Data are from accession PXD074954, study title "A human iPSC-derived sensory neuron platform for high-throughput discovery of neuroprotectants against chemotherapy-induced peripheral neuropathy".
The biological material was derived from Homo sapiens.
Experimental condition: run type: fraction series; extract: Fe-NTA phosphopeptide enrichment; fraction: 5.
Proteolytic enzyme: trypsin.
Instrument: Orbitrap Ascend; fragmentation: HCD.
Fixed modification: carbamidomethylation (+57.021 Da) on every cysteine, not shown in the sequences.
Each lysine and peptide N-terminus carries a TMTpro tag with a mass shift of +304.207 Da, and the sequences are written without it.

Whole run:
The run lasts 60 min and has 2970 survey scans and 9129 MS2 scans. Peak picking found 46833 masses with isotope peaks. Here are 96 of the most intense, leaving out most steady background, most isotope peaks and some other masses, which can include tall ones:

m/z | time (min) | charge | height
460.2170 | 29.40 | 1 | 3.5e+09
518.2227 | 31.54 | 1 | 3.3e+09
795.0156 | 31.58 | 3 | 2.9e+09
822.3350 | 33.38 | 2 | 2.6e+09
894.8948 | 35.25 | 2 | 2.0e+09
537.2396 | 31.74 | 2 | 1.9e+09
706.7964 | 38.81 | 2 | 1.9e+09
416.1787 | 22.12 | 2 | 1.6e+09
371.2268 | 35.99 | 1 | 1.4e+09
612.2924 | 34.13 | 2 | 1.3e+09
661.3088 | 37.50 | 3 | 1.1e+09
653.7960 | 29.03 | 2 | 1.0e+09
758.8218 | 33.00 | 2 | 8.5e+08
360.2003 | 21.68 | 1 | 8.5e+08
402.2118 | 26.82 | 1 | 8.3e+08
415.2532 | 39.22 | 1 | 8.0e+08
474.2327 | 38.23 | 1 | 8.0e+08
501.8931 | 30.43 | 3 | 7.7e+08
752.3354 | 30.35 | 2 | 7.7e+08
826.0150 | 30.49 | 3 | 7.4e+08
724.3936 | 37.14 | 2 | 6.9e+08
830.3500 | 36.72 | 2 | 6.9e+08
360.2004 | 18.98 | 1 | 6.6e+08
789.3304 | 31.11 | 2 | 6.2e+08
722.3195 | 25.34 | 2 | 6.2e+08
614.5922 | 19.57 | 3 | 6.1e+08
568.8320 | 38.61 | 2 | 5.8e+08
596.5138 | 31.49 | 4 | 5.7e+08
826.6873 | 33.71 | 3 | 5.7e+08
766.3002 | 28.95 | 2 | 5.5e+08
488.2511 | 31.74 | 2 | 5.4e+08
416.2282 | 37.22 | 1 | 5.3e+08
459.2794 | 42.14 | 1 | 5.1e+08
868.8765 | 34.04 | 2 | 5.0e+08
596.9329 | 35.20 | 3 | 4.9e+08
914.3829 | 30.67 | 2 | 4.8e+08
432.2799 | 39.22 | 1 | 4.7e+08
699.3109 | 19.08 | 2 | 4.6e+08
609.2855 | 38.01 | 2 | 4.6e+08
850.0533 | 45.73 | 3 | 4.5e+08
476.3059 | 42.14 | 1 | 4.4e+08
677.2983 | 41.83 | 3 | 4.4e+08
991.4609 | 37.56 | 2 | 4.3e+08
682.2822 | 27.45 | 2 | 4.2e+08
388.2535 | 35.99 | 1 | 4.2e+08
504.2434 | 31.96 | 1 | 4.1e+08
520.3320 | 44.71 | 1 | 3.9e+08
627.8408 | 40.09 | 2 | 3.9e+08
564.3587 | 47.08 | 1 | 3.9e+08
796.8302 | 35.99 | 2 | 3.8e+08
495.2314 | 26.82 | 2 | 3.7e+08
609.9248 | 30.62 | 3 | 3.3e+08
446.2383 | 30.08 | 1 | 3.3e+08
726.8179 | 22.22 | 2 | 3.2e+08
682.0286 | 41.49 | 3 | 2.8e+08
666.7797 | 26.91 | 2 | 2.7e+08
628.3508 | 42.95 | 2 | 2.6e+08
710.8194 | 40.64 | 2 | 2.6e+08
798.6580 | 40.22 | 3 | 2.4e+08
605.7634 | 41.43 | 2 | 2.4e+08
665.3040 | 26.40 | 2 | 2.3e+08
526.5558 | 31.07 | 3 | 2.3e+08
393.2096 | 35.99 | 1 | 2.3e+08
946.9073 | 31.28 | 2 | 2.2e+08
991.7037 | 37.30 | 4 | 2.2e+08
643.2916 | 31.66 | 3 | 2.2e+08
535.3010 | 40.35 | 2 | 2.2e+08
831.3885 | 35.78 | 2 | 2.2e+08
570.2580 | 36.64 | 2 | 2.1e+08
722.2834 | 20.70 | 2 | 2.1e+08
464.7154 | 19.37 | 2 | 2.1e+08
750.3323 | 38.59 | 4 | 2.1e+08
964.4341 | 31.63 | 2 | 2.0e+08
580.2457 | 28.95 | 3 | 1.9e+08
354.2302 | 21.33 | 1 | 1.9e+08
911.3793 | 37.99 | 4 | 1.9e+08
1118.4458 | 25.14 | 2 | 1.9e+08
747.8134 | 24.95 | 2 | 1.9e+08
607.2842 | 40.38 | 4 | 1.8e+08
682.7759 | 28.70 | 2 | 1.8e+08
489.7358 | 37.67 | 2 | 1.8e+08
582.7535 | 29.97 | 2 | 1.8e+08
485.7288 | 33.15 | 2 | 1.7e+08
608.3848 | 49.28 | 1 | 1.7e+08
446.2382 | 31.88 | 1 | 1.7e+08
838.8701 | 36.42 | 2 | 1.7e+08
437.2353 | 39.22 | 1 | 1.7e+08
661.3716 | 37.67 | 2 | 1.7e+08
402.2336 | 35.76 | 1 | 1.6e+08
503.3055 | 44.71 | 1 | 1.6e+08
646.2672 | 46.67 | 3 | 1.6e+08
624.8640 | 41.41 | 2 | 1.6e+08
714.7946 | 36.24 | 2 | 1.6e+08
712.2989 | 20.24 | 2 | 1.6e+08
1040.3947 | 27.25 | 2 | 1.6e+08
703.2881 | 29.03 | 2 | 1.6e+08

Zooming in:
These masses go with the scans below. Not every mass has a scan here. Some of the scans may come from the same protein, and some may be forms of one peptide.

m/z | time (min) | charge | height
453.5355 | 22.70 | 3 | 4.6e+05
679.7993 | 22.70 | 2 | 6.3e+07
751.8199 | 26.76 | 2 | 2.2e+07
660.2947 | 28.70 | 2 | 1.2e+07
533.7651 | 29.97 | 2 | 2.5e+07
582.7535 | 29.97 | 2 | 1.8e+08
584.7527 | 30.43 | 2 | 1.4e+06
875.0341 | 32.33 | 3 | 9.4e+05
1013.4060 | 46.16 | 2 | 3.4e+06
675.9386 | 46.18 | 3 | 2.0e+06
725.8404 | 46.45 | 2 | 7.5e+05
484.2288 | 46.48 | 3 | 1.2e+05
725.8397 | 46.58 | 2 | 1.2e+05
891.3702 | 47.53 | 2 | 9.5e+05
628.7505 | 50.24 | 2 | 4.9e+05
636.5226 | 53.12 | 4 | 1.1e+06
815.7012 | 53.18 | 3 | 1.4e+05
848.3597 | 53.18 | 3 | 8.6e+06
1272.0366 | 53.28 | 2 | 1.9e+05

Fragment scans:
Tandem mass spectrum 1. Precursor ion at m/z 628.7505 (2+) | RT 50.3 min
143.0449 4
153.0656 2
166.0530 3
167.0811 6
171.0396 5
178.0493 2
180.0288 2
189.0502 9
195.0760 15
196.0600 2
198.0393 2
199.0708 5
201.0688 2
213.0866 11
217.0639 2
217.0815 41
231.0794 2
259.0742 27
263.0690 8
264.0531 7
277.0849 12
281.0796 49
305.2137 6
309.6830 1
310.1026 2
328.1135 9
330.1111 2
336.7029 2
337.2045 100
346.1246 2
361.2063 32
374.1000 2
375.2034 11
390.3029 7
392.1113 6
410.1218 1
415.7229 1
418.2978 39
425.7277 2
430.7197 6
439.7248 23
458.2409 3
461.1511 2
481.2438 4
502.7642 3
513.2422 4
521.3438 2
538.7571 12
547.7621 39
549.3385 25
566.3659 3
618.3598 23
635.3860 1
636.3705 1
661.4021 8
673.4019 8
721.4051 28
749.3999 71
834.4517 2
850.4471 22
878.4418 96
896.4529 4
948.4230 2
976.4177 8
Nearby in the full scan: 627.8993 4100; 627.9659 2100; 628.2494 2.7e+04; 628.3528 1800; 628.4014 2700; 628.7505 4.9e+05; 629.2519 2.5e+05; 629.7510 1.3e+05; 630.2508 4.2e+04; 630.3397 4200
Candidate: LMS(ph)MEM(ox)D, probability 99%
Source protein: Prostaglandin F2 receptor negative regulator (PTGFRN, Q9P2B2)
Peak identities: y2-CH4SO 217.0815; y2-H2O 263.0690; y2 281.0796; intact tag 305.2137; y3-CH4SO 346.1246; a1 390.3029; y3-H2O 392.1113; y3 410.1218; b1 418.2978; a2 521.3438; b2 549.3385; b3-H3PO4 618.3598; b4-H3PO4 749.3999; b5-H3PO4 878.4418; a5 948.4230; b5 976.4177

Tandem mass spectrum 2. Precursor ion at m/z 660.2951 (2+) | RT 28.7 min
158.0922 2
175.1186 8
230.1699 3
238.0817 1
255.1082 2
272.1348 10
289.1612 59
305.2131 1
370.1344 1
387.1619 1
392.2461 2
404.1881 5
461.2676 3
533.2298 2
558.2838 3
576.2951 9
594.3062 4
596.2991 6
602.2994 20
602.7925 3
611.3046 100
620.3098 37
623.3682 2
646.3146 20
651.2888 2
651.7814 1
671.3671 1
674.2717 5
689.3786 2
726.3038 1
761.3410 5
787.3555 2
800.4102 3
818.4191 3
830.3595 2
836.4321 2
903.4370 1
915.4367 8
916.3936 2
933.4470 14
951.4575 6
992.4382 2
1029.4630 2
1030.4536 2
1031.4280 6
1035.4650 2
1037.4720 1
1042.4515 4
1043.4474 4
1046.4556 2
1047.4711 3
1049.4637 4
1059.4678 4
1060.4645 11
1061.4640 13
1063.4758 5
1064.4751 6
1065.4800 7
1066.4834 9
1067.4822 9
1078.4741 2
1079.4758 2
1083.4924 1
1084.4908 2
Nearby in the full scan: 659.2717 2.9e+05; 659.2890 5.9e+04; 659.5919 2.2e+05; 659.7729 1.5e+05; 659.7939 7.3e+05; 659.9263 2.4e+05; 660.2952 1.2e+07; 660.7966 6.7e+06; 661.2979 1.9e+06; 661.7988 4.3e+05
Candidate: SS(ph)DLEDNR, probability 98%
Source protein: Signal-induced proliferation-associated 1-like protein 1 (SIPA1L1, O43166)
Peak identities: y1-NH3 158.0922; y1 175.1186; y2-NH3 272.1348; y2 289.1612; intact tag 305.2131; y3-NH3 387.1619; b1 392.2461; y3 404.1881; b2-H3PO4 461.2676; y4 533.2298; b3-H3PO4 576.2951; parent-H3PO4^2 611.3046; y5 646.3146; parent-H2O^2 651.2888; parent-NH3^2 651.7814; b3 674.2717; b4-H3PO4 689.3786; y6 761.3410; b4 787.3555; b5-H3PO4 818.4191; y7-H3PO4 830.3595; b5 916.3936; b6-H3PO4 933.4470; b6 1031.4280

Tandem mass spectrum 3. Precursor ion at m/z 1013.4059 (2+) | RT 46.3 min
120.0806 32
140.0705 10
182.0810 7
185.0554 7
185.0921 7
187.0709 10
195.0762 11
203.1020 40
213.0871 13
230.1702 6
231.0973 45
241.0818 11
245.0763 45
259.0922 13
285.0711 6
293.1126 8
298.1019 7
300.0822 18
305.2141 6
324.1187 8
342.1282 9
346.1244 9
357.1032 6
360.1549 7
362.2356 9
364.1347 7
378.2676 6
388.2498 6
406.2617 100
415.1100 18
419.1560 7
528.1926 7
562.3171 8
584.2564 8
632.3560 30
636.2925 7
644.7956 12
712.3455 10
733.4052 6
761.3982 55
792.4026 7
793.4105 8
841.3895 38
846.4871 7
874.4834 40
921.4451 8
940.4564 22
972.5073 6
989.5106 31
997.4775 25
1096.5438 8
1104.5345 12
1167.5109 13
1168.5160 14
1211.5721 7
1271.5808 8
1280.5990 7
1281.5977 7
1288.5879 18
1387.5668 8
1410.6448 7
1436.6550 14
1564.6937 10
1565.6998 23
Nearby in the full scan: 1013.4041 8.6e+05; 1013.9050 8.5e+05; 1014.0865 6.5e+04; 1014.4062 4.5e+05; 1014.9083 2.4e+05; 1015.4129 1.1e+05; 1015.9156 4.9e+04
Candidate: TPEELDDS(ph)DFETED, probability 99%
Source protein: Catenin alpha-1 (CTNNA1, P35221)
Peak identities: imm. F 120.0806; internal-ET-CO 203.1020; internal-ET-H2O 213.0871; internal-ET 231.0973; internal-EE-H2O 241.0818; y2-H2O 245.0763; internal-EE 259.0922; intact tag 305.2141; y3-H2O 346.1244; y3 364.1347; a1 378.2676; b1 406.2617; internal-PEELD 584.2564; b3 632.3560; a4 733.4052; b4 761.3982; a5 846.4871; b5 874.4834; b6 989.5106; b7 1104.5345; b9-H3PO4 1288.5879; b11-H3PO4 1564.6937

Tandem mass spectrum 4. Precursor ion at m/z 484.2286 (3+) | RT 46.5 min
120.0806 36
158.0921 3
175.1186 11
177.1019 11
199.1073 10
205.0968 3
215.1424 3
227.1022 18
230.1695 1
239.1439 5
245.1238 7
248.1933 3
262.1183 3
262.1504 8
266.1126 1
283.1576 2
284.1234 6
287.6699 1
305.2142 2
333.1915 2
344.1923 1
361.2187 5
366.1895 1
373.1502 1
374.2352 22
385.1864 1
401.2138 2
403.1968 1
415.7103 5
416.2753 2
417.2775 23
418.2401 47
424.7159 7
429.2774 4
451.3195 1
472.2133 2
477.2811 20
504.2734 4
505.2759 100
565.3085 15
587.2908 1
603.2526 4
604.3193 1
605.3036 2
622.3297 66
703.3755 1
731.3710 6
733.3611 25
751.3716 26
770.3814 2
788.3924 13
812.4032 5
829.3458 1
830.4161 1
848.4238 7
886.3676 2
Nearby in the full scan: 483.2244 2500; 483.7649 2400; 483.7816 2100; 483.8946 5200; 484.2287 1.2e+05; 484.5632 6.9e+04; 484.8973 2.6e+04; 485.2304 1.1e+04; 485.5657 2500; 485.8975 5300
Candidate: S(ph)MPEGFGVSR, probability 99%
Source protein: Signal-induced proliferation-associated 1-like protein 1 (SIPA1L1, O43166)
Peak identities: imm. F 120.0806; y1-NH3 158.0921; y1 175.1186; internal-GF-CO 177.1019; internal-PE-CO 199.1073; internal-GF 205.0968; internal-PE 227.1022; y2-NH3 245.1238; internal-GFG 262.1183; y2 262.1504; internal-PEG-H2O 266.1126; y5^2 283.1576; internal-PEG 284.1234; intact tag 305.2142; y3-NH3 344.1923; y3 361.2187; y4-NH3 401.2138; y8-H2O^2 415.7103; y4 418.2401; y8^2 424.7159; b1 472.2133; b2-H3PO4 505.2759; y5 565.3085; b2 603.2526; y6-H2O 604.3193; y6-NH3 605.3036; y6 622.3297; b4-H3PO4 731.3710; y7-H2O 733.3611; y7 751.3716; b5-H3PO4 788.3924; b4 829.3458; y8-H2O 830.4161; y8 848.4238; b5 886.3676

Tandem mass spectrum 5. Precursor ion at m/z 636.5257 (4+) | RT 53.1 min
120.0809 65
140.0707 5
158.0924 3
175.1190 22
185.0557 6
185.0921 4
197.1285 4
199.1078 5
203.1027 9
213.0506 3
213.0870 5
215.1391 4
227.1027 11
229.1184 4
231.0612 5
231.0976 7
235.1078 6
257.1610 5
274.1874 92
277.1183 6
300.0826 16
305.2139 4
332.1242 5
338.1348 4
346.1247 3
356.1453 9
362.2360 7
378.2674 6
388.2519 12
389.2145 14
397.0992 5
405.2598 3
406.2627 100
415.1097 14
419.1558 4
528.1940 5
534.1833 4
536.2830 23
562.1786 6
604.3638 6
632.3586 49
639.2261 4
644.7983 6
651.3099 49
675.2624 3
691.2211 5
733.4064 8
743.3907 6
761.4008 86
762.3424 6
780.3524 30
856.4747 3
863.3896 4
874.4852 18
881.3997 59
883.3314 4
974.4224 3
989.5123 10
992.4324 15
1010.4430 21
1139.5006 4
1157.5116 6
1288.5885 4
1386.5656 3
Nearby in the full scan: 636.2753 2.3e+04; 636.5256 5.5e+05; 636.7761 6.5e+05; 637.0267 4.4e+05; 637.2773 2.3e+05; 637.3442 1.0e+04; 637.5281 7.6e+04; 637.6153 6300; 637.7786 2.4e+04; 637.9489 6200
Against scan 3, the neutral mass is about 517.28 Da heavier. Recurring here: that scan's b1, b3, b4, b5 and b6. Shifted by that mass: that scan's y3 to 881.3997 (y7 here).
Candidate: TPEELDDS(ph)DFETEDFDVR, probability 90%
Source protein: Catenin alpha-1 (CTNNA1, P35221)
Peak identities: imm. F 120.0809; y1-NH3 158.0924; y1 175.1190; internal-PE-CO 199.1078; internal-ET-CO 203.1027; internal-ET-H2O 213.0870; internal-PE 227.1027; internal-LD 229.1184; internal-DD 231.0612; internal-ET 231.0976; y2-NH3 257.1610; y2 274.1874; internal-FE 277.1183; intact tag 305.2139; internal-PEE-H2O 338.1348; internal-TED 346.1247; internal-PEE 356.1453; a1 378.2674; y3 389.2145; b1 406.2627; y4 536.2830; a3 604.3638; b3 632.3586; y5 651.3099; a4 733.4064; b4-H2O 743.3907; b4 761.4008; y6-H2O 762.3424; y6 780.3524; b5-H2O 856.4747; y7-H2O 863.3896; b5 874.4852; y7 881.3997; y14-NH3^2 883.3314; b6 989.5123; y8-H2O 992.4324; y8 1010.4430; y9-H2O 1139.5006; y9 1157.5116; b9-H3PO4 1288.5885; b9 1386.5656

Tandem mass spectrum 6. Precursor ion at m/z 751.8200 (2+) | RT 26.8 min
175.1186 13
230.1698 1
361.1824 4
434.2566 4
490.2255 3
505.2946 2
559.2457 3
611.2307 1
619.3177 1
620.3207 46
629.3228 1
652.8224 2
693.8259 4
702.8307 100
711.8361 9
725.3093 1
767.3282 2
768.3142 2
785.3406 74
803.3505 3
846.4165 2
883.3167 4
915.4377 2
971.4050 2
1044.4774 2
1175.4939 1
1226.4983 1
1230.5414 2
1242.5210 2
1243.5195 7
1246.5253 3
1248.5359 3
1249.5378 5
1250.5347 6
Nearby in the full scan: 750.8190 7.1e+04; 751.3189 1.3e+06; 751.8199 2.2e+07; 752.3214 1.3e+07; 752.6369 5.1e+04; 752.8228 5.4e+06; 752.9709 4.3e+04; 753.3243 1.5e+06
Candidate: EADPES(ph)EADR, probability 99%
Source protein: Golgi integral membrane protein 4 (GOLIM4, O00461)
Peak identities: y1 175.1186; y3 361.1824; b1 434.2566; y4 490.2255; b2 505.2946; y5-H3PO4 559.2457; b3 620.3207; parent-H3PO4^2 702.8307; y7-H3PO4 785.3406; b5 846.4165; y7 883.3167; b6-H3PO4 915.4377; y9-H3PO4 971.4050; b7-H3PO4 1044.4774; b9-H3PO4 1230.5414

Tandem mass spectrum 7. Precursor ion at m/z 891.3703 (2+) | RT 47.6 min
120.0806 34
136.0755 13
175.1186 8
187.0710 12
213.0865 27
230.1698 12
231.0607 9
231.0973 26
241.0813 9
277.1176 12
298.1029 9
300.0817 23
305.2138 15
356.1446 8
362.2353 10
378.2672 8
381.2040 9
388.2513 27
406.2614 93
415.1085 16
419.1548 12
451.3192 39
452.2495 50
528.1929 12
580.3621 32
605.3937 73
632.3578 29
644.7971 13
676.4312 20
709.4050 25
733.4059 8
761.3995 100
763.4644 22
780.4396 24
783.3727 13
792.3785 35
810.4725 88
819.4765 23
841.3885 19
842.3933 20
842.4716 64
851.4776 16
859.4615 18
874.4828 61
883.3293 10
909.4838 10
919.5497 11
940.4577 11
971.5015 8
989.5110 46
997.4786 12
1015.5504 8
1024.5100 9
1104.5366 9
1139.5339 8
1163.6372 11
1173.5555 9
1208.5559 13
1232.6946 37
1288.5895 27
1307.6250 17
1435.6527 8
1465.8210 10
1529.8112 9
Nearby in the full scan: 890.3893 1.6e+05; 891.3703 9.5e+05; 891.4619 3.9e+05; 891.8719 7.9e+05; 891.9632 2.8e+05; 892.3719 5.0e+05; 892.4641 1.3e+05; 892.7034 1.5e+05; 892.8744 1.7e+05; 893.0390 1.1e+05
Relative to scan 3, this peptide measures about 244.07 Da lighter. The peaks in common include that scan's b1, b3, b4, b5, b6 and b7.
Candidate: TPEELDDS(ph)DFET, probability 99%
Source protein: Catenin alpha-1 (CTNNA1, P35221)
Peak identities: imm. F 120.0806; y2-H2O 231.0973; intact tag 305.2138; internal-PEE 356.1446; a1 378.2672; b1 406.2614; b3 632.3578; a4 733.4059; b4 761.3995; b5 874.4828; b6-H2O 971.5015; b6 989.5110; b7 1104.5366; b8-H3PO4 1173.5555; b9-H3PO4 1288.5895; b10-H3PO4 1435.6527

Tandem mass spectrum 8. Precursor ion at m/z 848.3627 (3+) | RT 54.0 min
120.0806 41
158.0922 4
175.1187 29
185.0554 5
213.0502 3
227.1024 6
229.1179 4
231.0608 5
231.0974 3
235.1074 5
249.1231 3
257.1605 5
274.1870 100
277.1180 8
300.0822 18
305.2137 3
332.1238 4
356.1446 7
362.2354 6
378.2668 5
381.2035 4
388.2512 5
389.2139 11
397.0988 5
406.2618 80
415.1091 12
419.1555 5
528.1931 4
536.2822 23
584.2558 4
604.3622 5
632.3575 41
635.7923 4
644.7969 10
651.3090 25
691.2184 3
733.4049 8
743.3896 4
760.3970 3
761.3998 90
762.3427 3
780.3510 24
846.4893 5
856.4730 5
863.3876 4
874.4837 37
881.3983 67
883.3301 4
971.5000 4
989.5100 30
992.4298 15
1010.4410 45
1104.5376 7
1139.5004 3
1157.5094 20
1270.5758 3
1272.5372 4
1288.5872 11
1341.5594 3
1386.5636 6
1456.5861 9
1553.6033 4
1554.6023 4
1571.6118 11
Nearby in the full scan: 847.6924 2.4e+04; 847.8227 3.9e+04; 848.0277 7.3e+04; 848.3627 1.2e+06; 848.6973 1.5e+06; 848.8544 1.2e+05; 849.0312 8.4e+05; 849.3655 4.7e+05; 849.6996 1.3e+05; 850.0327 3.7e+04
Same neutral mass as scan 5, at another charge. Recurring here: scan 5's y2, y3, y4, y5, y6, y7, y8 and y9.
Candidate: TPEELDDS(ph)DFETEDFDVR, probability 99%
Source protein: Catenin alpha-1 (CTNNA1, P35221)
Peak identities: imm. F 120.0806; y1-NH3 158.0922; y1 175.1187; internal-PE 227.1024; internal-LD 229.1179; internal-DD 231.0608; internal-ET 231.0974; internal-FE-CO 249.1231; y2-NH3 257.1605; y2 274.1870; internal-FE 277.1180; intact tag 305.2137; internal-PEE 356.1446; a1 378.2668; y3 389.2139; b1 406.2618; y4 536.2822; internal-PEELD 584.2558; a3 604.3622; b3 632.3575; y5 651.3090; a4 733.4049; b4-H2O 743.3896; b4 761.3998; y6-H2O 762.3427; y6 780.3510; a5 846.4893; b5-H2O 856.4730; y7-H2O 863.3876; b5 874.4837; y7 881.3983; y14-NH3^2 883.3301; b6-H2O 971.5000; b6 989.5100; y8-H2O 992.4298; y8 1010.4410; b7 1104.5376; y9-H2O 1139.5004; y9 1157.5094; y10 1272.5372; b9-H3PO4 1288.5872; y11-H3PO4 1341.5594; b9 1386.5636; y12-H3PO4 1456.5861; y13-H3PO4 1571.6118

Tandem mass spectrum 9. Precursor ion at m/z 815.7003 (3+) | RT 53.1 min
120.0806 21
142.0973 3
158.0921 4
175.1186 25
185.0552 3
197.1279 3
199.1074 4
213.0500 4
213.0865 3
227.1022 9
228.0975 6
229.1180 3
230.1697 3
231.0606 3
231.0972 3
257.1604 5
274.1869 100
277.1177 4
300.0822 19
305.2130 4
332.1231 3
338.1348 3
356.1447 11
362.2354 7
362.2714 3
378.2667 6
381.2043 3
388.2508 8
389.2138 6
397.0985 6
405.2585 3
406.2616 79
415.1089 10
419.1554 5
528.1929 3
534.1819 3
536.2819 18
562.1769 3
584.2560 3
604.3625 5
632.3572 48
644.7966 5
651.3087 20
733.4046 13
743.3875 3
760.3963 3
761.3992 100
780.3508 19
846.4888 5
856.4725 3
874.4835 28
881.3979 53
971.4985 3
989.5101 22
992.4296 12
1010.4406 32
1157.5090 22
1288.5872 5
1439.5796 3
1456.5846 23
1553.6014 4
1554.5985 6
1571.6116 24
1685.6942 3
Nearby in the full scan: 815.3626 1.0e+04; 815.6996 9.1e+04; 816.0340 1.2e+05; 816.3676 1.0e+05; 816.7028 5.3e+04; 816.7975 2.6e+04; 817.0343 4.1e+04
Compared with scan 8, this peptide measures about 97.99 Da lighter. The peaks in common include that scan's y2, y3, y4, y5, y6, y7, y8 and y9. Moved by the same mass: that scan's b9 to 1288.5872.
Candidate: TPEELDDS(-h2o)DFETEDFDVR, probability 80%
Source protein: Catenin alpha-1 (CTNNA1, P35221), if the peptide is right
Peak identities: imm. F 120.0806; y1-NH3 158.0921; y1 175.1186; internal-DS(-h2o) 185.0552; internal-PE-CO 199.1074; internal-ET-H2O 213.0865; internal-PE 227.1022; internal-LD 229.1180; internal-DD 231.0606; internal-ET 231.0972; y2-NH3 257.1604; y2 274.1869; internal-FE 277.1177; internal-DDS(-h2o) 300.0822; intact tag 305.2130; internal-S(-h2o)DF 332.1231; internal-PEE-H2O 338.1348; internal-PEE 356.1447; a1 378.2667; y3 389.2138; b1 406.2616; internal-DDS(-h2o)D 415.1089; y4 536.2819; internal-PEELD 584.2560; a3 604.3625; b3 632.3572; y5 651.3087; a4 733.4046; b4-H2O 743.3875; b4 761.3992; y6 780.3508; a5 846.4888; b5-H2O 856.4725; b5 874.4835; y7 881.3979; b6-H2O 971.4985; b6 989.5101; y8-H2O 992.4296; y8 1010.4406; y9 1157.5090; b9 1288.5872; y12 1456.5846; y13-H2O 1553.6014; y13-NH3 1554.5985; y13 1571.6116

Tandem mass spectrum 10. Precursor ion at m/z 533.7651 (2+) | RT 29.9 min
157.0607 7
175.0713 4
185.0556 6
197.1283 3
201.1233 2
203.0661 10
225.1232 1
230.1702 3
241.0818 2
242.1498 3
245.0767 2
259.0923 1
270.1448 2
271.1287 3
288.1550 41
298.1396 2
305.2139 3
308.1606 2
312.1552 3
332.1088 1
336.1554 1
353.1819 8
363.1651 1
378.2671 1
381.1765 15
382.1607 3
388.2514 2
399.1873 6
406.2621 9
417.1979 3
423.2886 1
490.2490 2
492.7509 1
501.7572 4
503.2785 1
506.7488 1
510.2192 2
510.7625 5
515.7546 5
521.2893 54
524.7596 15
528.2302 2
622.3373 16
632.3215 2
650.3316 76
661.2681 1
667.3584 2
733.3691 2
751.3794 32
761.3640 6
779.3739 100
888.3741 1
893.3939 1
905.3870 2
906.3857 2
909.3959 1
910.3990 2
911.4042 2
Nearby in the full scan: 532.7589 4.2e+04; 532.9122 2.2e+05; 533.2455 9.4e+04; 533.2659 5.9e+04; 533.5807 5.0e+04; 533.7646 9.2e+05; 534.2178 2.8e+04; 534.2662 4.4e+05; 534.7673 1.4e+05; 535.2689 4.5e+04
Candidate: TDEEISS(-h2o), probability 80%; or TDEEIS(-h2o)S, probability 10%
Source protein: Syntaxin-binding protein 1 (STXBP1, P61764)
Peak identities (first sequence): y2-H2O 157.0607; y2 175.0713; internal-IS 201.1233; internal-EE-H2O 241.0818; internal-DE 245.0767; internal-EE 259.0923; y3-H2O 270.1448; y3 288.1550; intact tag 305.2139; a1 378.2671; y4-H2O 399.1873; b1 406.2621; y4 417.1979; b2-H2O 503.2785; b2 521.2893; parent-H2O^2 524.7596; y5-H2O 528.2302; a3 622.3373; b3-H2O 632.3215; b3 650.3316; y6 661.2681; a4 751.3794; b4-H2O 761.3640; b4 779.3739

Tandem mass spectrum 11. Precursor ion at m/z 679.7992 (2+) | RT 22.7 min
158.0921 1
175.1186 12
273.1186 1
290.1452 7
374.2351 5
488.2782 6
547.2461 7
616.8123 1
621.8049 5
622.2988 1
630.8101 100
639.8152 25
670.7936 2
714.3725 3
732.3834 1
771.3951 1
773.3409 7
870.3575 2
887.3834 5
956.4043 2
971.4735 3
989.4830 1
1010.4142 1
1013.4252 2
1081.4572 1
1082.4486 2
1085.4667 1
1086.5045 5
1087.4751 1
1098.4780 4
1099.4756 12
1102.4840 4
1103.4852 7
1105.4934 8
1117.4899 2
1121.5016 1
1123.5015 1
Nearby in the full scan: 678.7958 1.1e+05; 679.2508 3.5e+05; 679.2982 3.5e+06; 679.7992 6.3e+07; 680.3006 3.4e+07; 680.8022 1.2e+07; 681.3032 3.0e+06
Candidate: S(ph)NPEGAEDR, probability 99%
Source protein: BRISC and BRCA1-A complex member 1 (BABAM1, Q9NWV8)
Peak identities: y1-NH3 158.0921; y1 175.1186; y2-NH3 273.1186; y2 290.1452; b2-H3PO4 488.2782; y5 547.2461; parent-H3PO4^2 630.8101; parent-H2O^2 670.7936; b4-H3PO4 714.3725; b5-H3PO4 771.3951; y7 773.3409; y8-NH3 870.3575; y8 887.3834; b7-H3PO4 971.4735; b8-H3PO4 1086.5045

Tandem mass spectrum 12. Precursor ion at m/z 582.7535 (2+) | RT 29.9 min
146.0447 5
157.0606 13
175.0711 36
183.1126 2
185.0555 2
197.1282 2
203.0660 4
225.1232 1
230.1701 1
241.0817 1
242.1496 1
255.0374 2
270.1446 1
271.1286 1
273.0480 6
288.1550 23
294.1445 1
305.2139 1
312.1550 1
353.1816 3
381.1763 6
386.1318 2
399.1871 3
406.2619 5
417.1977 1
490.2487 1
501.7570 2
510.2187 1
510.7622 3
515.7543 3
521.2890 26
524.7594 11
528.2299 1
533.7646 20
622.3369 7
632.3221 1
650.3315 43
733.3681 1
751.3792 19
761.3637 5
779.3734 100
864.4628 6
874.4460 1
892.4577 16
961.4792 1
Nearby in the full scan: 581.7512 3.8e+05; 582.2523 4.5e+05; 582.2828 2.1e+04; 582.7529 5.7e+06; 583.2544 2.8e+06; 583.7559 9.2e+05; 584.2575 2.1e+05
Candidate: TDEEISS(ph), probability 70%; or TDEEIS(ph)S, probability 25%
Source protein: Syntaxin-binding protein 1 (STXBP1, P61764)
Peak identities (first sequence): y2-H3PO4 175.0711; y2-H2O 255.0374; y2 273.0480; y3-H3PO4 288.1550; intact tag 305.2139; y3 386.1318; b1 406.2619; y4-H3PO4 417.1977; b2 521.2890; parent-H3PO4^2 533.7646; a3 622.3369; b3-H2O 632.3221; b3 650.3315; a4 751.3792; b4-H2O 761.3637; b4 779.3734; a5 864.4628; b5-H2O 874.4460; b5 892.4577; b6-H2O 961.4792

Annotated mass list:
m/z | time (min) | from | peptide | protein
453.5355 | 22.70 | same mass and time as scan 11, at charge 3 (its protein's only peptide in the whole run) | S(ph)NPEGAEDR | BABAM1 (rests on one peptide)
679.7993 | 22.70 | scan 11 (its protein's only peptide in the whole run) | S(ph)NPEGAEDR | BABAM1 (rests on one peptide)
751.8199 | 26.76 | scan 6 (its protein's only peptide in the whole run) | EADPES(ph)EADR | GOLIM4 (rests on one peptide)
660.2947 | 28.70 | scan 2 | SS(ph)DLEDNR | SIPA1L1
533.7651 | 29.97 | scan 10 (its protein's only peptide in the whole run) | TDEEISS(-h2o) (site uncertain) | STXBP1 (rests on one peptide)
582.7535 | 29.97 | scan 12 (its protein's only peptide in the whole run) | TDEEISS(ph) (site uncertain) | STXBP1 (rests on one peptide)
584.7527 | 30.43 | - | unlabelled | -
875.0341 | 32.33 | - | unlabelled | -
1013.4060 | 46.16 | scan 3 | TPEELDDS(ph)DFETED | CTNNA1
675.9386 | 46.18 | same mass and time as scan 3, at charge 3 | TPEELDDS(ph)DFETED | CTNNA1
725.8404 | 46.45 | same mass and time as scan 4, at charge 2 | S(ph)MPEGFGVSR | SIPA1L1
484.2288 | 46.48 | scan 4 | S(ph)MPEGFGVSR | SIPA1L1
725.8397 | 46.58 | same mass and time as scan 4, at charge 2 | S(ph)MPEGFGVSR | SIPA1L1
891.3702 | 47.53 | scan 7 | TPEELDDS(ph)DFET | CTNNA1
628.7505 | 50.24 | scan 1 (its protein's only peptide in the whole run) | LMS(ph)MEM(ox)D | PTGFRN (rests on one peptide)
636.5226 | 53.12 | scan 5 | TPEELDDS(ph)DFETEDFDVR | CTNNA1
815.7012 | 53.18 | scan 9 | TPEELDDS(-h2o)DFETEDFDVR (uncertain) | CTNNA1, if the peptide is right
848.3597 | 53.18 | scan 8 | TPEELDDS(ph)DFETEDFDVR | CTNNA1
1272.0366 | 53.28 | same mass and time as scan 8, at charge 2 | TPEELDDS(ph)DFETEDFDVR | CTNNA1

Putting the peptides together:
- Scans 2 and 4: 2 peptides of Signal-induced proliferation-associated 1-like protein 1 (SIPA1L1, O43166). These scans cover residues 310-317 and 1170-1179 of its 1804 residues.
- Scans 3, 5, 7 and 8: 3 peptides of Catenin alpha-1 (CTNNA1, P35221). These scans cover residues 634-651 of its 906 residues. Scan 9 may belong here too.